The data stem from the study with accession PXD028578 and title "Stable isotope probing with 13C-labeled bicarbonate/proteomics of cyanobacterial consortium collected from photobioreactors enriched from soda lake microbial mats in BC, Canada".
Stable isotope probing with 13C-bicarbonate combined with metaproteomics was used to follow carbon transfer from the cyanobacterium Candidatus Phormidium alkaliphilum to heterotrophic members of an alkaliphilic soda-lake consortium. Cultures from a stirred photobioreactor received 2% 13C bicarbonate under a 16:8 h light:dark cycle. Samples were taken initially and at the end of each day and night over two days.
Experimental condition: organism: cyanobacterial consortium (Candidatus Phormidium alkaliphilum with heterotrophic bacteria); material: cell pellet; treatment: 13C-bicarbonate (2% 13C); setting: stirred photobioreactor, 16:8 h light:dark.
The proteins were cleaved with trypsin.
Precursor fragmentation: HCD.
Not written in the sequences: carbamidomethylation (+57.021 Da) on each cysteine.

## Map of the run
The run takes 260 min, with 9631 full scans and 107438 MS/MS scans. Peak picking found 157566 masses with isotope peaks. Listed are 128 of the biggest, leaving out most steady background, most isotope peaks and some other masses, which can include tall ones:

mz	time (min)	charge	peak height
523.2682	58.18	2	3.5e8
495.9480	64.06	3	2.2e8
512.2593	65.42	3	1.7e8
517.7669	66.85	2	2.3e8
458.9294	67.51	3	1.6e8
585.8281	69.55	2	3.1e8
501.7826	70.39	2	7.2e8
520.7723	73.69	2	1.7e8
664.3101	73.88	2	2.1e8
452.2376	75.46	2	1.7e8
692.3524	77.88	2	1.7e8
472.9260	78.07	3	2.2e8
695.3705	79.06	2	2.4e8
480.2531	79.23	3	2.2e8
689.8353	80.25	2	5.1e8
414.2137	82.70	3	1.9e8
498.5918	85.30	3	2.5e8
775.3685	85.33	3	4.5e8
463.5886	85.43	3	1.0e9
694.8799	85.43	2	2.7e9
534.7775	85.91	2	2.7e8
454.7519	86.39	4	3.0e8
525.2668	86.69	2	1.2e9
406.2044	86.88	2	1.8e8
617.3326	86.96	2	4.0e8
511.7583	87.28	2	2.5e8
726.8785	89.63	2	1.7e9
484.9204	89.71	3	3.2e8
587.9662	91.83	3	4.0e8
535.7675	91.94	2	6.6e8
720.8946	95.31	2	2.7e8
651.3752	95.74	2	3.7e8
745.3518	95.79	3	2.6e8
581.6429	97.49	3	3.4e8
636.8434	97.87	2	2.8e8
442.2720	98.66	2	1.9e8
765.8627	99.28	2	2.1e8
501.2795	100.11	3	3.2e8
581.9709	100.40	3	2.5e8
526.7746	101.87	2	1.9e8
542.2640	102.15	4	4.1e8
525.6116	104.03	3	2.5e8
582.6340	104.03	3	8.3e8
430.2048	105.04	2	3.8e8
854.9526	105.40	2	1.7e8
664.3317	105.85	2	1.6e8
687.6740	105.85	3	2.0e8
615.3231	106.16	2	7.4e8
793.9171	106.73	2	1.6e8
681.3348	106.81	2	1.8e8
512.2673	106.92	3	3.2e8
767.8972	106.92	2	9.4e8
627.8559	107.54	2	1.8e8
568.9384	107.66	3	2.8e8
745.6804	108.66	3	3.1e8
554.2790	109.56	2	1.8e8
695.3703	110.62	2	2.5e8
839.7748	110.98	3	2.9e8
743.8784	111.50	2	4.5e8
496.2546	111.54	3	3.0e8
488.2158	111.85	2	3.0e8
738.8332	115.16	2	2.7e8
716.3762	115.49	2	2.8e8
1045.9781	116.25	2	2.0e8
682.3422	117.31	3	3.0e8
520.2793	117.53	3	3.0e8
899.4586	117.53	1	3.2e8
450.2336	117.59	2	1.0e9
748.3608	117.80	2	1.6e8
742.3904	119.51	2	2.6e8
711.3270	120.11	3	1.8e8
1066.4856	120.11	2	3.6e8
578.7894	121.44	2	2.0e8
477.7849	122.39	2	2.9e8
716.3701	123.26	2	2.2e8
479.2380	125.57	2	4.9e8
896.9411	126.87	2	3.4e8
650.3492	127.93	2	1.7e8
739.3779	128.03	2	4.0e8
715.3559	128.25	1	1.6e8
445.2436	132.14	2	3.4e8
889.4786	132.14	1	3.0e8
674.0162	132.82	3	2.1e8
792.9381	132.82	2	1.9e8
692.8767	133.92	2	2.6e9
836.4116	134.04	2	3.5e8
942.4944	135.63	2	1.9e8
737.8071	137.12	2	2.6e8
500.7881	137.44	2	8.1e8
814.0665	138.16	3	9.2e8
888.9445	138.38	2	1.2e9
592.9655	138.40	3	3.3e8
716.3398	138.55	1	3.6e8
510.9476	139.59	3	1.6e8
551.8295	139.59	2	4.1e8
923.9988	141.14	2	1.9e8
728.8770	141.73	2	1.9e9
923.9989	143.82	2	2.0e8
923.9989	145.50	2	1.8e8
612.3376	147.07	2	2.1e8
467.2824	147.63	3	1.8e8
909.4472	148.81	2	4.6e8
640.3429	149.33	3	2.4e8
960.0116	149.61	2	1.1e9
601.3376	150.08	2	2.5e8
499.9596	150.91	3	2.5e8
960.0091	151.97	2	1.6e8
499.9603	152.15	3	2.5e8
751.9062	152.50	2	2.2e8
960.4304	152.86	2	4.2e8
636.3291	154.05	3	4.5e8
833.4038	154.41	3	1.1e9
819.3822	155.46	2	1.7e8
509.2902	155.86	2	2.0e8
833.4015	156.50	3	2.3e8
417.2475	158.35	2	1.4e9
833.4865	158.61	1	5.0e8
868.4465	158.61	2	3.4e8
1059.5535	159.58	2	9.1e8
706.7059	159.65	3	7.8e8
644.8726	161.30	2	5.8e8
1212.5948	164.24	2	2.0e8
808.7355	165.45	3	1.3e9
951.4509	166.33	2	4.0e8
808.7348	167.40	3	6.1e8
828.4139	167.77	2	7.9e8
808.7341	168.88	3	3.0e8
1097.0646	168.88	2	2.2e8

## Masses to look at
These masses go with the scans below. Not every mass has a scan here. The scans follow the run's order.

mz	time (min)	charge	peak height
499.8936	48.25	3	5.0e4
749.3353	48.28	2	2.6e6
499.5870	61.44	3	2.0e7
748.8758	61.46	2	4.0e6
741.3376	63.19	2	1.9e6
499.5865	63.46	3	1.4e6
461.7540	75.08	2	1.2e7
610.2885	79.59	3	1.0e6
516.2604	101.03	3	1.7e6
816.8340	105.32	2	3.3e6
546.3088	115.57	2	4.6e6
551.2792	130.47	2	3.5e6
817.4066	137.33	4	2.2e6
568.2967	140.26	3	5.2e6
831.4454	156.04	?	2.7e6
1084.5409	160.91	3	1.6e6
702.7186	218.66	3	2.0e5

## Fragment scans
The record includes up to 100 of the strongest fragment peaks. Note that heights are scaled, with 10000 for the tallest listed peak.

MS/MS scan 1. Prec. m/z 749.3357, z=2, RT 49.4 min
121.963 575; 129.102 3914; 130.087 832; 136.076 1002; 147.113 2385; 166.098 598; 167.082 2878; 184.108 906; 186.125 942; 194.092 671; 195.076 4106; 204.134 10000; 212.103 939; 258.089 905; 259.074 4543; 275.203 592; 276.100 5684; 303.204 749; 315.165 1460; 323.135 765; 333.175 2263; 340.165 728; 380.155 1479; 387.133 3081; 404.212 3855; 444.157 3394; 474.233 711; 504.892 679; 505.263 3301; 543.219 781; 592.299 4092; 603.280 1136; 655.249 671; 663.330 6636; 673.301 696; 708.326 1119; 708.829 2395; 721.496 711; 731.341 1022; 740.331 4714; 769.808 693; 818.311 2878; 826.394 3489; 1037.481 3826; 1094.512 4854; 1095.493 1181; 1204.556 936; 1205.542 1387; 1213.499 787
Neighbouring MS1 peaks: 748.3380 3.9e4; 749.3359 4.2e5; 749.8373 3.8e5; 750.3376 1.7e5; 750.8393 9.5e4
Assignments:
ion	m/z
y1	147.113
y2	204.134
y3	333.175
y4	404.212
y5	505.263
y6	592.299
y7	663.330
y8	826.394
y10	1037.481
y11	1094.512
b2	276.100
y1-H2O	129.102
y1-NH3	130.087
y2-H2O	186.125
y3-H2O	315.165
y12-H2O	1204.556
y12-NH3	1205.542
y12-NH3 2+	603.280
b2-CH4SO	212.103
b2-H2O	258.089
b2-NH3	259.074
b3-NH3	387.133
b4-NH3	444.157
b6-NH3	655.249
b7-NH3	818.311
prec-H2O 2+	740.331
imm. Y	136.076
Assignment: QM(ox)QGPNYASTAEGK
Match confidence: 99%
Other contenders: none

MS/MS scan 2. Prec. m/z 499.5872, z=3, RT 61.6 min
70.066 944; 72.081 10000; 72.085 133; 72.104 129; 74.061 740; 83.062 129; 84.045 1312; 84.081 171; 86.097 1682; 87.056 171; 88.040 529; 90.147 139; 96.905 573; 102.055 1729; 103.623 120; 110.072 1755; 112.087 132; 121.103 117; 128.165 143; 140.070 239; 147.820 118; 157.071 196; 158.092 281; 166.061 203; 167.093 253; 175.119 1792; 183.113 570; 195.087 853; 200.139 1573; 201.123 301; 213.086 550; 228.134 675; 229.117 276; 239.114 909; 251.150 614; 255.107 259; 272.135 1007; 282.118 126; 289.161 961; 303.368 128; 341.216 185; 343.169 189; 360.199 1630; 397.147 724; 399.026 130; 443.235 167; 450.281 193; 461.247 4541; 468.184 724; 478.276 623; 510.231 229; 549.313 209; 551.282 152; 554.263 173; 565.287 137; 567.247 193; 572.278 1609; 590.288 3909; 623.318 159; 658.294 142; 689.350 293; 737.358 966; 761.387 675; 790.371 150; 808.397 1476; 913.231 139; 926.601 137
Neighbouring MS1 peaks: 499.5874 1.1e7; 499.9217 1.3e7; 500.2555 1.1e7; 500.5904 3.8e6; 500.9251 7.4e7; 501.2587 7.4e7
Assignments:
ion	m/z
y1	175.119
y2	289.161
y3	360.199
y4	461.247
y5	590.288
y6	689.350
b2	228.134
b3	341.216
b4	478.276
b7	737.358
b8	808.397
y1-NH3	158.092
y2-NH3	272.135
y3-NH3	343.169
y4-H2O	443.235
y5-H2O	572.278
a1	87.056
a2	200.139
a4	450.281
internal HG-CO	167.093
internal HG	195.087
internal VE-CO	201.123
internal VE	229.117
internal IH	251.150
internal HGS	282.118
internal HGSD	397.147
imm. V	72.081
imm. T	74.061
imm. E-H2O	84.045
imm. L/I	86.097
imm. D	88.040
imm. E	102.055
imm. H	110.072
imm. R-NH3	112.087
Assignment: NLIHGSDAVETANR
Match confidence: 99%
Other contenders: none

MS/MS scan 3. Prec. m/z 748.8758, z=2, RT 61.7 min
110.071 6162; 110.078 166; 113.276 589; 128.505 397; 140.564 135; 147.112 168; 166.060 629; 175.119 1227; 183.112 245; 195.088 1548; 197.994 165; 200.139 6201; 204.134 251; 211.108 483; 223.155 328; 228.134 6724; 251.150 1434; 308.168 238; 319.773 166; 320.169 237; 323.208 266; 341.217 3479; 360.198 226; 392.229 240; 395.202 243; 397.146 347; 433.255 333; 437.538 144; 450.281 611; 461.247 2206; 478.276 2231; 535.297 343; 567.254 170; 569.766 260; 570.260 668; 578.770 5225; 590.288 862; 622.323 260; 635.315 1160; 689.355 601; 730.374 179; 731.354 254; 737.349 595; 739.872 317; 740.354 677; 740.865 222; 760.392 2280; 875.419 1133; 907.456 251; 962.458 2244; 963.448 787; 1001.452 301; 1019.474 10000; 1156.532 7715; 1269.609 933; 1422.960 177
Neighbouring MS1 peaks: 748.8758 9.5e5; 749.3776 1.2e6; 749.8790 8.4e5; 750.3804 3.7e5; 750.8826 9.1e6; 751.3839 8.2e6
Same neutral mass as scan 2, at another charge and at about the same time. The peaks in common include scan 2's b3, b4, b7, y1, y3, y4, y5 and y6.
Assignments:
ion	m/z
y1	175.119
y3	360.198
y4	461.247
y5	590.288
y6	689.355
y7	760.392
y8	875.419
y9	962.458
y10	1019.474
y11	1156.532
y11 2+	578.770
y12	1269.609
y12 2+	635.315
b2	228.134
b3	341.217
b4	478.276
b5	535.297
b6	622.323
b7	737.349
b9	907.456
y10-H2O	1001.452
y11-H2O 2+	569.766
y11-NH3 2+	570.260
b2-NH3	211.108
b3-H2O	323.208
a2	200.139
a4	450.281
prec-H2O 2+	739.872
prec-NH3 2+	740.354
internal HG	195.088
internal IH-CO	223.155
internal IH	251.150
internal IHG	308.168
internal IHGS	395.202
internal HGSD	397.146
imm. H	110.071
Assignment: NLIHGSDAVETANR
Match confidence: 99%
Other contenders: none

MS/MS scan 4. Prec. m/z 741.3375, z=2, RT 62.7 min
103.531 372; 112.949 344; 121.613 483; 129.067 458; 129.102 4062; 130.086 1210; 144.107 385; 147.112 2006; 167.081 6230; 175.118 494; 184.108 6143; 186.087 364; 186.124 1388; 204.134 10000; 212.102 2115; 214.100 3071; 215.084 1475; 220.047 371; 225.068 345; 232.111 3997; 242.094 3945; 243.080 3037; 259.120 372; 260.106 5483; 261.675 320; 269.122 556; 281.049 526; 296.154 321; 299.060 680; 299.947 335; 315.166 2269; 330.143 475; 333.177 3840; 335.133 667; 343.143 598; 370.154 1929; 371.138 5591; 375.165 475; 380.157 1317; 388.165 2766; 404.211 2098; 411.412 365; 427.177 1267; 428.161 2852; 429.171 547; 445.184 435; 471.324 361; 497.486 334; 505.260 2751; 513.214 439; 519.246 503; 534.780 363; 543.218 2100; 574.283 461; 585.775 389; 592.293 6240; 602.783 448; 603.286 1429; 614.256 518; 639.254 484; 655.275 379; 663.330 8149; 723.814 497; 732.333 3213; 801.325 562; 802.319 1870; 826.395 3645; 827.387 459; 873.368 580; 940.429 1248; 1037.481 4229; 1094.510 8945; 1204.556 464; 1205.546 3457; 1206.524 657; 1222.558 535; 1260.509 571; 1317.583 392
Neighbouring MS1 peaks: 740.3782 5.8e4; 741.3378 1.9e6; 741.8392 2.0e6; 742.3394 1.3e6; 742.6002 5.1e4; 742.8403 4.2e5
Compared with scan 1, the neutral mass is about 16.00 Da lighter. The peaks in common include scan 1's y3, y4, y5, y6, y7, y8, y10 and y11. Moved by the same mass: that scan's b2 to 260.106.
Assignments:
ion	m/z
y1	147.112
y2	204.134
y3	333.177
y4	404.211
y5	505.260
y6	592.293
y7	663.330
y8	826.395
y9	940.429
y10	1037.481
y10 2+	519.246
y11	1094.510
y12	1222.558
b2	260.106
b3	388.165
b4	445.184
y1-H2O	129.102
y1-NH3	130.086
y2-H2O	186.124
y3-H2O	315.166
y6-H2O	574.283
y12-H2O	1204.556
y12-NH3	1205.546
y12-H2O 2+	602.783
b2-H2O	242.094
b2-NH3	243.080
b3-H2O	370.154
b3-NH3	371.138
b4-H2O	427.177
b4-NH3	428.161
b6-NH3	639.254
b7-H2O	801.325
b7-NH3	802.319
a2	232.111
prec-H2O 2+	732.333
internal PN-CO	184.108
internal QG	186.087
internal PN	212.102
internal GPN	269.122
internal PNY	375.165
Assignment: QMQGPNYASTAEGK
Match confidence: 99%
Other contenders: none

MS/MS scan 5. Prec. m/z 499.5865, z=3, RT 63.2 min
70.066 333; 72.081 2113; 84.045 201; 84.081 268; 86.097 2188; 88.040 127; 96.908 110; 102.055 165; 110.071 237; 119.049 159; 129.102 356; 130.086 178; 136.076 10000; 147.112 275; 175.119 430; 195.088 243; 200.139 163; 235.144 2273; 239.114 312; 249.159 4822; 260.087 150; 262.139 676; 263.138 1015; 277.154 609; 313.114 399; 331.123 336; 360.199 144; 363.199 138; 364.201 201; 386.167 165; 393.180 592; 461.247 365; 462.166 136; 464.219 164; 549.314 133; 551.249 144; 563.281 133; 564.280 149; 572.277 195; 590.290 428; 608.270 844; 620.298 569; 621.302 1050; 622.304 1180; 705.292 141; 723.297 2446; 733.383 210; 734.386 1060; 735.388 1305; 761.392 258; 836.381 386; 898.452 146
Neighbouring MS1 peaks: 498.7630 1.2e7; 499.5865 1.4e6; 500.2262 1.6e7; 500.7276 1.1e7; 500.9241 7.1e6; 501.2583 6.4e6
Same neutral mass as scan 3, at another charge. Shared peaks include scan 3's y1, y3, y4 and y5.
Assignments:
ion	m/z
y1	175.119
y3	360.199
y4	461.247
y5	590.290
y5-H2O	572.277
a2	200.139
imm. V	72.081
imm. E-H2O	84.045
imm. L/I	86.097
imm. D	88.040
imm. E	102.055
imm. H	110.071
Assignment: NLIHGSDAVETANR
Match confidence: 90%
Other contenders: none
Likely co-fragmented peptide: YLDGSAMDK, charge 2, m/z 500.23; its peaks: y1 147.112, y2 262.139, b2 277.154, y3 393.180, y4 464.219, y5 551.249, y6 608.270, y7 723.297, y8 836.381

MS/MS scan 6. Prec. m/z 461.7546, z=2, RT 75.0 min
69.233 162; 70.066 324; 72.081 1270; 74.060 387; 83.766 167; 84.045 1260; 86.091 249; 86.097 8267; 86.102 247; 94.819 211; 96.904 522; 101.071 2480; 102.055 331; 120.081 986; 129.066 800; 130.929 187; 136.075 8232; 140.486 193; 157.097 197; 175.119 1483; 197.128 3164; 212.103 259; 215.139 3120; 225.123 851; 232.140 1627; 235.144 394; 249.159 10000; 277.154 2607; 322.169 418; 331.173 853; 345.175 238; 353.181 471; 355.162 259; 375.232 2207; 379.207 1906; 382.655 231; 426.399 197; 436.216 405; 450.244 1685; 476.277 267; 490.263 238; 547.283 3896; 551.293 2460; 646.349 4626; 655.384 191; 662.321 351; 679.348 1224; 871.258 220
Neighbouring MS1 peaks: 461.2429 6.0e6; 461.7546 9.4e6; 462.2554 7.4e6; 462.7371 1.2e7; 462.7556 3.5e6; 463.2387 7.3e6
Assignments:
ion	m/z
y1	175.119
y3	375.232
y4	490.263
y5	547.283
y6	646.349
b2	277.154
a2	249.159
internal VG	157.097
imm. V	72.081
imm. T	74.060
imm. L/I	86.097
imm. Y	136.075
Assignment: LYVGDTVR
Match confidence: 98%
Other contenders: none

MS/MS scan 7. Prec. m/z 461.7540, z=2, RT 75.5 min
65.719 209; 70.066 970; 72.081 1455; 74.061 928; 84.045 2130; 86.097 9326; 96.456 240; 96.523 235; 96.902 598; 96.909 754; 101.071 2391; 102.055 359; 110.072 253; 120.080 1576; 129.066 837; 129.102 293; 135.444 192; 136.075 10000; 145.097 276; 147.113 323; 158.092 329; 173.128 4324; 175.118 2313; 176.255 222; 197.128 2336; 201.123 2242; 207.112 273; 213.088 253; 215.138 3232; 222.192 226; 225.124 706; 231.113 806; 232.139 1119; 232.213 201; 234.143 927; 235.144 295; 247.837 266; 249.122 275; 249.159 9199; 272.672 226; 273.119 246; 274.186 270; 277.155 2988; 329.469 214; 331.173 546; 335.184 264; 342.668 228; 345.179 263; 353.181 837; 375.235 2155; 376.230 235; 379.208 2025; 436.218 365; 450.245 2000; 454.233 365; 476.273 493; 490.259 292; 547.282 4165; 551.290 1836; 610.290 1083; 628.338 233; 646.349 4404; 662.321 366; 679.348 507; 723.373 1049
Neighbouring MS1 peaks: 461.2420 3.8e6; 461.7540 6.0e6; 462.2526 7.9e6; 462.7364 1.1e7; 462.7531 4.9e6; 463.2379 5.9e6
The same precursor as scan 6. Recurring here: scan 6's b2, y1, y3, y4, y5 and y6.
Assignments:
ion	m/z
y1	175.118
y2	274.186
y3	375.235
y4	490.259
y5	547.282
y6	646.349
b2	277.155
y1-NH3	158.092
y6-H2O	628.338
a2	249.159
internal TV-CO	173.128
internal TV	201.123
imm. V	72.081
imm. T	74.061
imm. L/I	86.097
imm. Y	136.075
Assignment: LYVGDTVR
Match confidence: 99%
Other contenders: none

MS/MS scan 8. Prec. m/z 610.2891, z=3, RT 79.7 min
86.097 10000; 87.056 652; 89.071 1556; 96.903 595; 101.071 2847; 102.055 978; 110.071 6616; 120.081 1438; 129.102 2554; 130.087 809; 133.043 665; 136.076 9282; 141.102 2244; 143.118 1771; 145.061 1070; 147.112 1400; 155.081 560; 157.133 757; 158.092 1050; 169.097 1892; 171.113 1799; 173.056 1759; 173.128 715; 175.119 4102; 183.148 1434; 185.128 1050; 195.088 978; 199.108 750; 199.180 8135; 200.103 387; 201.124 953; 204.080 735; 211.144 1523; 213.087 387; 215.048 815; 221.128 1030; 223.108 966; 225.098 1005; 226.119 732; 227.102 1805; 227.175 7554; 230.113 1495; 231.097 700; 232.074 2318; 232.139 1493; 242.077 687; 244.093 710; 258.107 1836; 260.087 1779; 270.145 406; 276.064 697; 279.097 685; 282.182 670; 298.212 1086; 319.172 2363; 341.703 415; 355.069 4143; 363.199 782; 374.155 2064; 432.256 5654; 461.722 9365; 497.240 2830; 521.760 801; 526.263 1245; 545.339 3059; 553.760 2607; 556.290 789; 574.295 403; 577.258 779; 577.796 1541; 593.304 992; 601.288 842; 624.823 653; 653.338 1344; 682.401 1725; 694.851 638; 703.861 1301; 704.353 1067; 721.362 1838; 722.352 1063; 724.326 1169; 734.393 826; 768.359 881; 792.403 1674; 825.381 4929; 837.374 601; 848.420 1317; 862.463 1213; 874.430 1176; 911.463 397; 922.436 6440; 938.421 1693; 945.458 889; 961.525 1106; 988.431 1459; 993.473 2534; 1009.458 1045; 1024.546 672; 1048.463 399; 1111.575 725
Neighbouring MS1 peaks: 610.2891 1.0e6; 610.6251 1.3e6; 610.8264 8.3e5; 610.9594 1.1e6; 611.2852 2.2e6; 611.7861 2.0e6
Assignments:
ion	m/z
y1	175.119
y3	319.172
y4	432.256
y5	545.339
y6	682.401
y6 2+	341.703
y8	911.463
y9	1024.546
y10	1111.575
y10 2+	556.290
y11 2+	624.823
y12 2+	653.338
y13 2+	703.861
b2	173.056
b3	260.087
y1-NH3	158.092
y13-H2O 2+	694.851
y16-H2O 2+	848.420
b3-H2O	242.077
a2	145.061
imm. L/I	86.097
imm. N	87.056
imm. H	110.071
imm. Y	136.076
Assignment: DGSYTGHSLNDHILGSR
Match confidence: 99%
Other contenders: none

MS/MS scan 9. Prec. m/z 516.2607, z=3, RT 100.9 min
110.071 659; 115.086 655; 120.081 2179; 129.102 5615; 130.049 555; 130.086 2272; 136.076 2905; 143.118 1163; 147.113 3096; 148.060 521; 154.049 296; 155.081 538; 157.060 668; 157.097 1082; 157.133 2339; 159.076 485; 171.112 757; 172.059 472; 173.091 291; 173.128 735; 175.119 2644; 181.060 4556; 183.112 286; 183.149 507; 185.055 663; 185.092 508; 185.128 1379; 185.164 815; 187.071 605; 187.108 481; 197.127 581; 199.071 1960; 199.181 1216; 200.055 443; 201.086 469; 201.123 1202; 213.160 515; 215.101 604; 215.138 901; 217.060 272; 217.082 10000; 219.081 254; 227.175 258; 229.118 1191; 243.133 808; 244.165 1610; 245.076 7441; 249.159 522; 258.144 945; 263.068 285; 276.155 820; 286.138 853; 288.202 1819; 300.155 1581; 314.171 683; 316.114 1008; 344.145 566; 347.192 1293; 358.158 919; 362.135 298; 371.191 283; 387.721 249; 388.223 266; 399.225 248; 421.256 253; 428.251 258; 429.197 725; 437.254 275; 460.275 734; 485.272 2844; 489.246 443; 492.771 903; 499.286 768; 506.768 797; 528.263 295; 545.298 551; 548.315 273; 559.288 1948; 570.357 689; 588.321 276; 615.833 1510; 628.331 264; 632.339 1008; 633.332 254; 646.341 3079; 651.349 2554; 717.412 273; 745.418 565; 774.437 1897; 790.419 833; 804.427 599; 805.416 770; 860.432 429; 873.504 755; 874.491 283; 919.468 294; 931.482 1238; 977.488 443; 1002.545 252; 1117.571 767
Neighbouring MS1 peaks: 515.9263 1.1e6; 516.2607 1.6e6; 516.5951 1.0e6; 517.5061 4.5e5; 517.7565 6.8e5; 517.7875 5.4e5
Assignments:
ion	m/z
y1	147.113
y2	276.155
y3	347.192
y4	460.275
y6	646.341
y7	774.437
y7 2+	387.721
y8	873.504
y8 2+	437.254
y9	1002.545
y10	1117.571
y10 2+	559.288
y11 2+	615.833
y12 2+	651.349
b2	245.076
b3	316.114
b4	429.197
y1-H2O	129.102
y1-NH3	130.086
y2-H2O	258.144
y6-H2O	628.331
y8-H2O 2+	428.251
y9-H2O 2+	492.771
a2	217.082
internal ALD	300.155
internal EAL	314.171
internal DEV	344.145
internal LDE	358.158
internal GEIA	371.191
y7 2+ 13C	388.223
Assignment: DEALDEVKGEIAEK via the M+1 peak
Match confidence: 99%
Other contenders: none

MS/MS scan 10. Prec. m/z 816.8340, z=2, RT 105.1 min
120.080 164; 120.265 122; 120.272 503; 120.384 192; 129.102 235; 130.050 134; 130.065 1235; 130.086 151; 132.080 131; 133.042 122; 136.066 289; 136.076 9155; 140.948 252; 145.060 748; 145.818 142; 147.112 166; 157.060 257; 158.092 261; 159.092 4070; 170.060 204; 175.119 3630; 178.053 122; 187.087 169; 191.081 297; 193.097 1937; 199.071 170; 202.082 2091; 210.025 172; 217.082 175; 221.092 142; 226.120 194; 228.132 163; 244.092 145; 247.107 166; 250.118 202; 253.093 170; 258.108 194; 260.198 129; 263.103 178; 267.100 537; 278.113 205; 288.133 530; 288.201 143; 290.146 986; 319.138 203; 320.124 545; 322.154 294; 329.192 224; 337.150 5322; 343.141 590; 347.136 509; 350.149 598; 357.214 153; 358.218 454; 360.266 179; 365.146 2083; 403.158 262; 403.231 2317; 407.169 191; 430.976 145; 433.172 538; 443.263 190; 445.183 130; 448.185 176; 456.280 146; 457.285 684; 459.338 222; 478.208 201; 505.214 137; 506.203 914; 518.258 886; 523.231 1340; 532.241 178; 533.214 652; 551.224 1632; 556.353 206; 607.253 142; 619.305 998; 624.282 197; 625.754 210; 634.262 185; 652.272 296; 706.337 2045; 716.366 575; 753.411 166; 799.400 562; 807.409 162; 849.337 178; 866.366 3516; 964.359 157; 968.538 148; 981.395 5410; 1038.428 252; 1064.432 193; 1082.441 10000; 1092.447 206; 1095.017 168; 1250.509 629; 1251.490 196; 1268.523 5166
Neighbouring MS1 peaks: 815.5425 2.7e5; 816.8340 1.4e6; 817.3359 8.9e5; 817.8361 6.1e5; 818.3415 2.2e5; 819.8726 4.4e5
Assignments:
ion	m/z
y1	175.119
y2	290.146
y3	403.231
y4	518.258
y5	619.305
y6	706.337
y7	866.366
y8	981.395
y9	1082.441
y10	1268.523
b2	145.060
b3	202.082
b4	365.146
b5	551.224
b6	652.272
y1-NH3	158.092
y7-NH3	849.337
y8-NH3	964.359
y9-H2O	1064.432
y10-H2O	1250.509
y10-NH3	1251.490
y10-H2O 2+	625.754
b4-H2O	347.136
b5-H2O	533.214
b6-H2O	634.262
a4	337.150
a5	523.231
a6	624.282
internal GY-CO	193.097
internal TD-H2O	199.071
internal TD	217.082
internal GY	221.092
internal GGY	278.113
internal WT	288.133
internal YW-CO	322.154
internal YW	350.149
internal WTD	403.158
internal GYW	407.169
imm. C(cam)	133.042
imm. Y	136.076
imm. W	159.092
Assignment: SGGYWTDCSTDLDR
Match confidence: 99%
Other contenders: none

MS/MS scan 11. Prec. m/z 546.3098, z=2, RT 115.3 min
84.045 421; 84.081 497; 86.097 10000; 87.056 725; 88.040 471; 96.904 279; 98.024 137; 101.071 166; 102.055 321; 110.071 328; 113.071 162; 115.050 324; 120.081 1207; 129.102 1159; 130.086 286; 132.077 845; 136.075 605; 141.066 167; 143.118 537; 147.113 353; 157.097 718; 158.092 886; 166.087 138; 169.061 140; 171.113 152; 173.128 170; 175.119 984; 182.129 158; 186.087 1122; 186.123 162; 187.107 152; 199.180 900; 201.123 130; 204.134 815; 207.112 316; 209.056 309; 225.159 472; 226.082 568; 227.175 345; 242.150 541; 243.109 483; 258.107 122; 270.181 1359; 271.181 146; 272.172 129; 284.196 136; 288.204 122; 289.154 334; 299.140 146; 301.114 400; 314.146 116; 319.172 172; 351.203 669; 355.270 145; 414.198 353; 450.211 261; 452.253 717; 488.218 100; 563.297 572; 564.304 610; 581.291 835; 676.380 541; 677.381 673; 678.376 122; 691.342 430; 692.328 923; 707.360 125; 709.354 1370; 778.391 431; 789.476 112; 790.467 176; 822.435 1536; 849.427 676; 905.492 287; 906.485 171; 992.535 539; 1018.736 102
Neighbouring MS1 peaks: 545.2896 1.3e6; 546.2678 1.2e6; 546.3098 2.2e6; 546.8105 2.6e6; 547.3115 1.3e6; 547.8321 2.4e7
Assignments:
ion	m/z
y1	147.113
y2	204.134
y3	351.203
y4	452.253
y5	581.291
y6	709.354
y7	822.435
y9	992.535
b2	157.097
b3	270.181
y1-NH3	130.086
y2-H2O	186.123
y2-NH3	187.107
y6-H2O	691.342
y6-NH3	692.328
a2	129.102
internal GI-CO	143.118
internal GI	171.113
internal II-CO	199.180
internal II	227.175
internal IQ	242.150
internal QE	258.107
internal GII	284.196
imm. E-H2O	84.045
imm. K-NH3	84.081
imm. L/I	86.097
imm. Q	101.071
imm. E	102.055
imm. F	120.081
Assignment: VGIIQETFGK
Match confidence: 99%
Other contenders: none

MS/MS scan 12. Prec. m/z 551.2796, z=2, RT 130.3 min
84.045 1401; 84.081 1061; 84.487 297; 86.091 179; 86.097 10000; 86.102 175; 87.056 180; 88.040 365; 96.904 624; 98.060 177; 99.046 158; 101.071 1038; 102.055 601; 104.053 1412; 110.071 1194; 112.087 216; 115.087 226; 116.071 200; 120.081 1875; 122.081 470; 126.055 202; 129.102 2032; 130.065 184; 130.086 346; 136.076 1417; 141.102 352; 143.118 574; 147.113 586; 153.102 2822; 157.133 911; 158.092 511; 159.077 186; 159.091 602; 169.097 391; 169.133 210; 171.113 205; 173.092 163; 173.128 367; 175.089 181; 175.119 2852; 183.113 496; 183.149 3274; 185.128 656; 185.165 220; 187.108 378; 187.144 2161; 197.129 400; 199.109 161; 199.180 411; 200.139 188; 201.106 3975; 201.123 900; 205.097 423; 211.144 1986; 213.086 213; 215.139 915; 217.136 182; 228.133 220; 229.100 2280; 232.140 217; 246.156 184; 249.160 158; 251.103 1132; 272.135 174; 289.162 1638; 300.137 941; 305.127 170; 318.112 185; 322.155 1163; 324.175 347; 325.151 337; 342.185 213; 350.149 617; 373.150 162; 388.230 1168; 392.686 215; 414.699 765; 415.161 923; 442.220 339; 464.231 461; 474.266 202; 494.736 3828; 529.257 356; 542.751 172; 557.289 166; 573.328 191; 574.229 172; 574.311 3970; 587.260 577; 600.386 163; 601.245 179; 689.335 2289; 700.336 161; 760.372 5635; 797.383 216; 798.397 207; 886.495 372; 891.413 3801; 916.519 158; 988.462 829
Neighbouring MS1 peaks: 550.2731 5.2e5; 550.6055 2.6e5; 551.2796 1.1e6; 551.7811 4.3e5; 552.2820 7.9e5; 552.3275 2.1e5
Assignments:
ion	m/z
y1	175.119
y2	232.140
y3	289.162
y4	388.230
y5	574.311
y6	689.335
y7	760.372
y8	891.413
y9	988.462
y9 2+	494.736
b2	211.144
b3	342.185
y1-NH3	158.092
y3-NH3	272.135
b3-H2O	324.175
a2	183.149
internal PM-CO	201.106
internal PM	229.100
internal PMA	300.137
internal MAD	318.112
internal ADW	373.150
internal PMAD	415.161
internal PMADW	601.245
imm. L/I	86.097
imm. D	88.040
imm. M	104.053
imm. R-NH3	112.087
imm. W	159.091
Assignment: LPMADWVGGR
Match confidence: 99%
Other contenders: none

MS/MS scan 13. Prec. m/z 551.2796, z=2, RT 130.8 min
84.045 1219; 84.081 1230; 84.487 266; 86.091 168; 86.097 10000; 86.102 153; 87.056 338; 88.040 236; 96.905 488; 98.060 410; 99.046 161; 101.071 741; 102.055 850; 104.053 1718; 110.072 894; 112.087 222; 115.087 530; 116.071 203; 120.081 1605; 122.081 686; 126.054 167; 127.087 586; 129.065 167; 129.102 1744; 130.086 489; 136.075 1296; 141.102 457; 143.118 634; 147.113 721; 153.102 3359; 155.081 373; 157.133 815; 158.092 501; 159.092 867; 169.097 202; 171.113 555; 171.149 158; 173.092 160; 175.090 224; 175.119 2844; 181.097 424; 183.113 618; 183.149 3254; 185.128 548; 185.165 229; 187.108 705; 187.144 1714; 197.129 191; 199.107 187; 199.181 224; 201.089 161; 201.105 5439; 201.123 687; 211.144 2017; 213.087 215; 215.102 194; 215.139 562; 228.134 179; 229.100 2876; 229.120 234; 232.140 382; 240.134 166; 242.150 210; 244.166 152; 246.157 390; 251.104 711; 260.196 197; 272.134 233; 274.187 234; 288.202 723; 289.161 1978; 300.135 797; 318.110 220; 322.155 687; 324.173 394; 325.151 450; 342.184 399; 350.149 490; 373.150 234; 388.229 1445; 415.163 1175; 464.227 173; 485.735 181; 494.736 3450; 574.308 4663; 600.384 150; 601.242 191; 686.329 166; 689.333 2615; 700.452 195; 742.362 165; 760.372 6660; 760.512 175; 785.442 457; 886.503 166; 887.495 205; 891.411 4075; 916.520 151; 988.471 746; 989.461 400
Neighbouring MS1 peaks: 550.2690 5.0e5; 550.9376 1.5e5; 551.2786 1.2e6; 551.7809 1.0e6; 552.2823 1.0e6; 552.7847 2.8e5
The same precursor as scan 12. The peaks in common include scan 12's y3, y4, y5, y6, y7, y8, y9 and y9 2+.
Assignments:
ion	m/z
y1	175.119
y2	232.140
y3	289.161
y4	388.229
y5	574.308
y6	689.333
y7	760.372
y8	891.411
y9	988.471
y9 2+	494.736
b2	211.144
b3	342.184
y1-NH3	158.092
y3-NH3	272.134
y7-H2O	742.362
y9-H2O 2+	485.735
b3-H2O	324.173
a2	183.149
internal PM-CO	201.105
internal PM	229.100
internal PMA	300.135
internal MAD	318.110
internal ADW	373.150
internal PMAD	415.163
internal PMADW	601.242
imm. L/I	86.097
imm. D	88.040
imm. M	104.053
imm. R-NH3	112.087
imm. W	159.092
Assignment: LPMADWVGGR
Match confidence: 99%
Other contenders: none

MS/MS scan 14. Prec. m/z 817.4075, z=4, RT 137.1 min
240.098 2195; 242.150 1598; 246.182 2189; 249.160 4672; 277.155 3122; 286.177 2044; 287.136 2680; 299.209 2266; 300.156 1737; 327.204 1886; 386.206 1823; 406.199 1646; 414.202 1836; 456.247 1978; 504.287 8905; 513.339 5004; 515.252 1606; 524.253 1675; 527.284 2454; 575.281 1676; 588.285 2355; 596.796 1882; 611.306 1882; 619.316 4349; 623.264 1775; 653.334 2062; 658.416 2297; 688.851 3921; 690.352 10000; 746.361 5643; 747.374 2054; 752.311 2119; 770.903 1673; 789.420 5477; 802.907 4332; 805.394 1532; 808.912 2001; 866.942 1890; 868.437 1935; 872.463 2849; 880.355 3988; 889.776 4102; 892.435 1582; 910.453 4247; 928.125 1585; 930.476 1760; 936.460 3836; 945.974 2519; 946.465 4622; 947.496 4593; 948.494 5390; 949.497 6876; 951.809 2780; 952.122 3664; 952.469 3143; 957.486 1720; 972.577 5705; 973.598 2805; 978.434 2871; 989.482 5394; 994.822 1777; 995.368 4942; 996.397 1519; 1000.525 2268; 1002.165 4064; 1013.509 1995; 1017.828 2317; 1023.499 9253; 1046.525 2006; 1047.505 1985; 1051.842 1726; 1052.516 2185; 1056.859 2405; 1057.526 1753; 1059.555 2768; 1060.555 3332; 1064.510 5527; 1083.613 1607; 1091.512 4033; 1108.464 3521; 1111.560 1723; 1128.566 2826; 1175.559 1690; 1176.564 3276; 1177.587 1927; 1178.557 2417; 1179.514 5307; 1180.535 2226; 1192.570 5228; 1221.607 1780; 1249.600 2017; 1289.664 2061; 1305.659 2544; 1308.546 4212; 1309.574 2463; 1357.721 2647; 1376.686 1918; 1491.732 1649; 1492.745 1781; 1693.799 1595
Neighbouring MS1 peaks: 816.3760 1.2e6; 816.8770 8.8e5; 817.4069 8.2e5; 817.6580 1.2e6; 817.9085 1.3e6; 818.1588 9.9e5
Assignments:
ion	m/z
y4	504.287
y5	619.316
y6	690.352
y7	789.420
y8	936.460
y9	1064.510
y10	1192.570
y10 2+	596.796
y11	1305.659
y11 2+	653.334
y13	1491.732
y13 2+	746.361
y14 2+	802.907
y15 2+	866.942
y16 2+	910.453
y18 2+	989.482
y24 3+	889.776
y25 3+	928.125
y26 3+	951.809
y28 3+	1023.499
b3	286.177
b10	1013.509
b11	1176.564
b12	1289.664
b13	1376.686
b13 2+	688.851
b18 2+	945.974
y7-H2O 2+	386.206
y8-CH4SO	872.463
y9-CH4SO	1000.525
y9-H2O	1046.525
y9-NH3	1047.505
y9-NH3 2+	524.253
y10-NH3	1175.559
y10-NH3 2+	588.285
y18-CH4SO 2+	957.486
internal SQA	287.136
internal LDA	300.156
internal EYL	406.199
y13 13C	1492.745
Assignment: VVSQADARGEYLSASQLDALQQM(ox)VADSNKR
Match confidence: 99%
Other contenders: none

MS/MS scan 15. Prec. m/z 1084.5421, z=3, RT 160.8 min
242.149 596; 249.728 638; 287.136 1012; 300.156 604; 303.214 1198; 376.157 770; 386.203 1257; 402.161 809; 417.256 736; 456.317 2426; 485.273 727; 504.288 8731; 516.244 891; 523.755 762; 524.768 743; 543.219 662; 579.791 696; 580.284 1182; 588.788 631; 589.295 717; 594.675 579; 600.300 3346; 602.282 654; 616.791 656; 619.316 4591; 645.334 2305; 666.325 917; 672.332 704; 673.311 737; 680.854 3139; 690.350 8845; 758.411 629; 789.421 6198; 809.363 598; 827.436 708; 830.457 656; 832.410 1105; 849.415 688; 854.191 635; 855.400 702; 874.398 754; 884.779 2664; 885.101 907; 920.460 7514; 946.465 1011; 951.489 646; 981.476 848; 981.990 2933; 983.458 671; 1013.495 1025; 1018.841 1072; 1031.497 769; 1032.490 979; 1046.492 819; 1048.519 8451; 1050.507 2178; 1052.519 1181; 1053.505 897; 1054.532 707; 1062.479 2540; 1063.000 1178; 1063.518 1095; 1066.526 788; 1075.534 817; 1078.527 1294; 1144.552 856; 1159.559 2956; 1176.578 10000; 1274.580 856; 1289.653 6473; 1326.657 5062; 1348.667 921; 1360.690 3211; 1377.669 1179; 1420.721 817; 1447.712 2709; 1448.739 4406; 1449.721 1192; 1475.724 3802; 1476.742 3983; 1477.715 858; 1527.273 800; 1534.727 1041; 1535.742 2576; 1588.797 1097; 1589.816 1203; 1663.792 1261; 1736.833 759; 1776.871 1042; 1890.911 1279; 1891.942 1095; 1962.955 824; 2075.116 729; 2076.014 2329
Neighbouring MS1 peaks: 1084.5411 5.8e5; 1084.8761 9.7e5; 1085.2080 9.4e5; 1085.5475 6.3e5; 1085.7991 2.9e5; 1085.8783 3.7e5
Compared with scan 14, the neutral mass is about 15.00 Da lighter. Shared peaks include scan 14's b10, b11, b12, y4, y5, y6 and y7.
Assignments:
ion	m/z
y2	303.214
y3	417.256
y4	504.288
y5	619.316
y6	690.350
y7	789.421
y8	920.460
y9	1048.519
y9 2+	524.768
y12	1360.690
y12 2+	680.854
y13	1475.724
y14	1588.797
y24 2+	1326.657
b5	485.273
b6	600.300
b8	827.436
b10	1013.495
b11	1176.578
b11 2+	588.788
b12	1289.653
b12 2+	645.334
b14	1447.712
b15	1534.727
b16	1663.792
b16 2+	832.410
b17	1776.871
b18 2+	946.465
b19	1962.955
b19 2+	981.990
b20	2076.014
y5-NH3	602.282
y6-H2O	672.332
y7-H2O 2+	386.203
y9-NH3	1031.497
y9-NH3 2+	516.244
b11-NH3	1159.559
b11-H2O 2+	579.791
b11-NH3 2+	580.284
prec-H2O 3+	1078.527
internal LQ	242.149
internal SQA	287.136
internal LDA	300.156
internal SQAD	402.161
b11 2+ 13C	589.295
Assignment: VVSQADARGEYLSASQ(deam)LDALQQMVADSNKR
Match confidence: 80%
Other contenders: anything else (20%)

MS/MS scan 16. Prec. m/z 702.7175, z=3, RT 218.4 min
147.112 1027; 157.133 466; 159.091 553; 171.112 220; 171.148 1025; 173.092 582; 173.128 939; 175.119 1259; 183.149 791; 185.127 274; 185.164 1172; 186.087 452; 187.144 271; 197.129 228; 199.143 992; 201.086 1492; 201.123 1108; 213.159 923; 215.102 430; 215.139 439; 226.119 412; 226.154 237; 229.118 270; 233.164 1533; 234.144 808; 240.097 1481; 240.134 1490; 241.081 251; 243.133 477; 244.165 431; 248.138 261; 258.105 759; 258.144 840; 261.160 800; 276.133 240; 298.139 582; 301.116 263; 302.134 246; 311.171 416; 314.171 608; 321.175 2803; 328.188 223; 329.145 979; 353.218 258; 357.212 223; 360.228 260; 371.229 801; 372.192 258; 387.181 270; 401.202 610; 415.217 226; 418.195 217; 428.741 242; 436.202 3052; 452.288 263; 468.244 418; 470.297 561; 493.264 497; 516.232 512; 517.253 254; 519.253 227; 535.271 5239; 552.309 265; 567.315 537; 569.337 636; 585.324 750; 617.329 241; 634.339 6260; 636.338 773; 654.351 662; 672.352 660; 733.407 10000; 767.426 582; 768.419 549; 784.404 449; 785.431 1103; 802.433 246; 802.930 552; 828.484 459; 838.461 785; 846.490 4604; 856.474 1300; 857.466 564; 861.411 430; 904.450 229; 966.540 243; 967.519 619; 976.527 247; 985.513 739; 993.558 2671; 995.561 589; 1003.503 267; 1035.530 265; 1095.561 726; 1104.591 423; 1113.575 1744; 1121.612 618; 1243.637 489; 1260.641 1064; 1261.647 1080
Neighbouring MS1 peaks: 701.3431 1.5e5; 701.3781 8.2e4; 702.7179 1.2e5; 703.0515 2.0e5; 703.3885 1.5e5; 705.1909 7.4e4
Assignments:
ion	m/z
y1	147.112
y2	234.144
y3	321.175
y4	436.202
y5	535.271
y6	634.339
y7	733.407
y8	846.490
y9	993.558
y10	1121.612
b2	258.144
b3	371.229
b4	470.297
b5	585.324
b6	672.352
b7	785.431
b8	856.474
b8 2+	428.741
b9	985.513
b9 2+	493.264
b10	1113.575
b11	1260.641
y4-H2O	418.195
y8-H2O	828.484
y9-NH3	976.527
y10-NH3	1104.591
y10-H2O 2+	552.309
b2-H2O	240.134
b3-H2O	353.218
b4-H2O	452.288
b5-H2O	567.315
b7-H2O	767.426
b8-H2O	838.461
b10-H2O	1095.561
internal LA-CO	157.133
internal VV-CO	171.148
internal AE-CO	173.092
internal SL-CO	173.128
internal LA	185.127
internal IV-CO	185.164
internal VV	199.143
internal AE	201.086
internal SL	201.123
internal IV	213.159
internal VD	215.102
internal FI-CO	233.164
internal QF-CO	248.138
internal FI	261.160
internal QF	276.133
internal VDS	302.134
internal LAE	314.171
internal IVD	328.188
internal AEQ	329.145
internal FIV	360.228
internal SLAE	401.202
internal IVDS	415.217
b11 13C	1261.647
Assignment: EKIVDSLAEQFIVVVDSSK
Match confidence: 98%
Other contenders: none

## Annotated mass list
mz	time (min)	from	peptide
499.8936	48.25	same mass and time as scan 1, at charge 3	QM(ox)QGPNYASTAEGK
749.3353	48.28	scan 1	QM(ox)QGPNYASTAEGK
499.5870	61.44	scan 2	NLIHGSDAVETANR
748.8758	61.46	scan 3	NLIHGSDAVETANR
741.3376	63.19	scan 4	QMQGPNYASTAEGK
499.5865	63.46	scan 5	NLIHGSDAVETANR
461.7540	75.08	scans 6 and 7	LYVGDTVR
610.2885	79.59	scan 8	DGSYTGHSLNDHILGSR
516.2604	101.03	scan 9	DEALDEVKGEIAEK via the M+1 peak
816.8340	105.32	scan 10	SGGYWTDCSTDLDR
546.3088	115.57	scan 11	VGIIQETFGK
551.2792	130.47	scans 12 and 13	LPMADWVGGR
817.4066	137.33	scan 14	VVSQADARGEYLSASQLDALQQM(ox)VADSNKR
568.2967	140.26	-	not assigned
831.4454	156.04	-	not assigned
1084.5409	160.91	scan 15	VVSQADARGEYLSASQ(deam)LDALQQMVADSNKR (uncertain)
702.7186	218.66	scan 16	EKIVDSLAEQFIVVVDSSK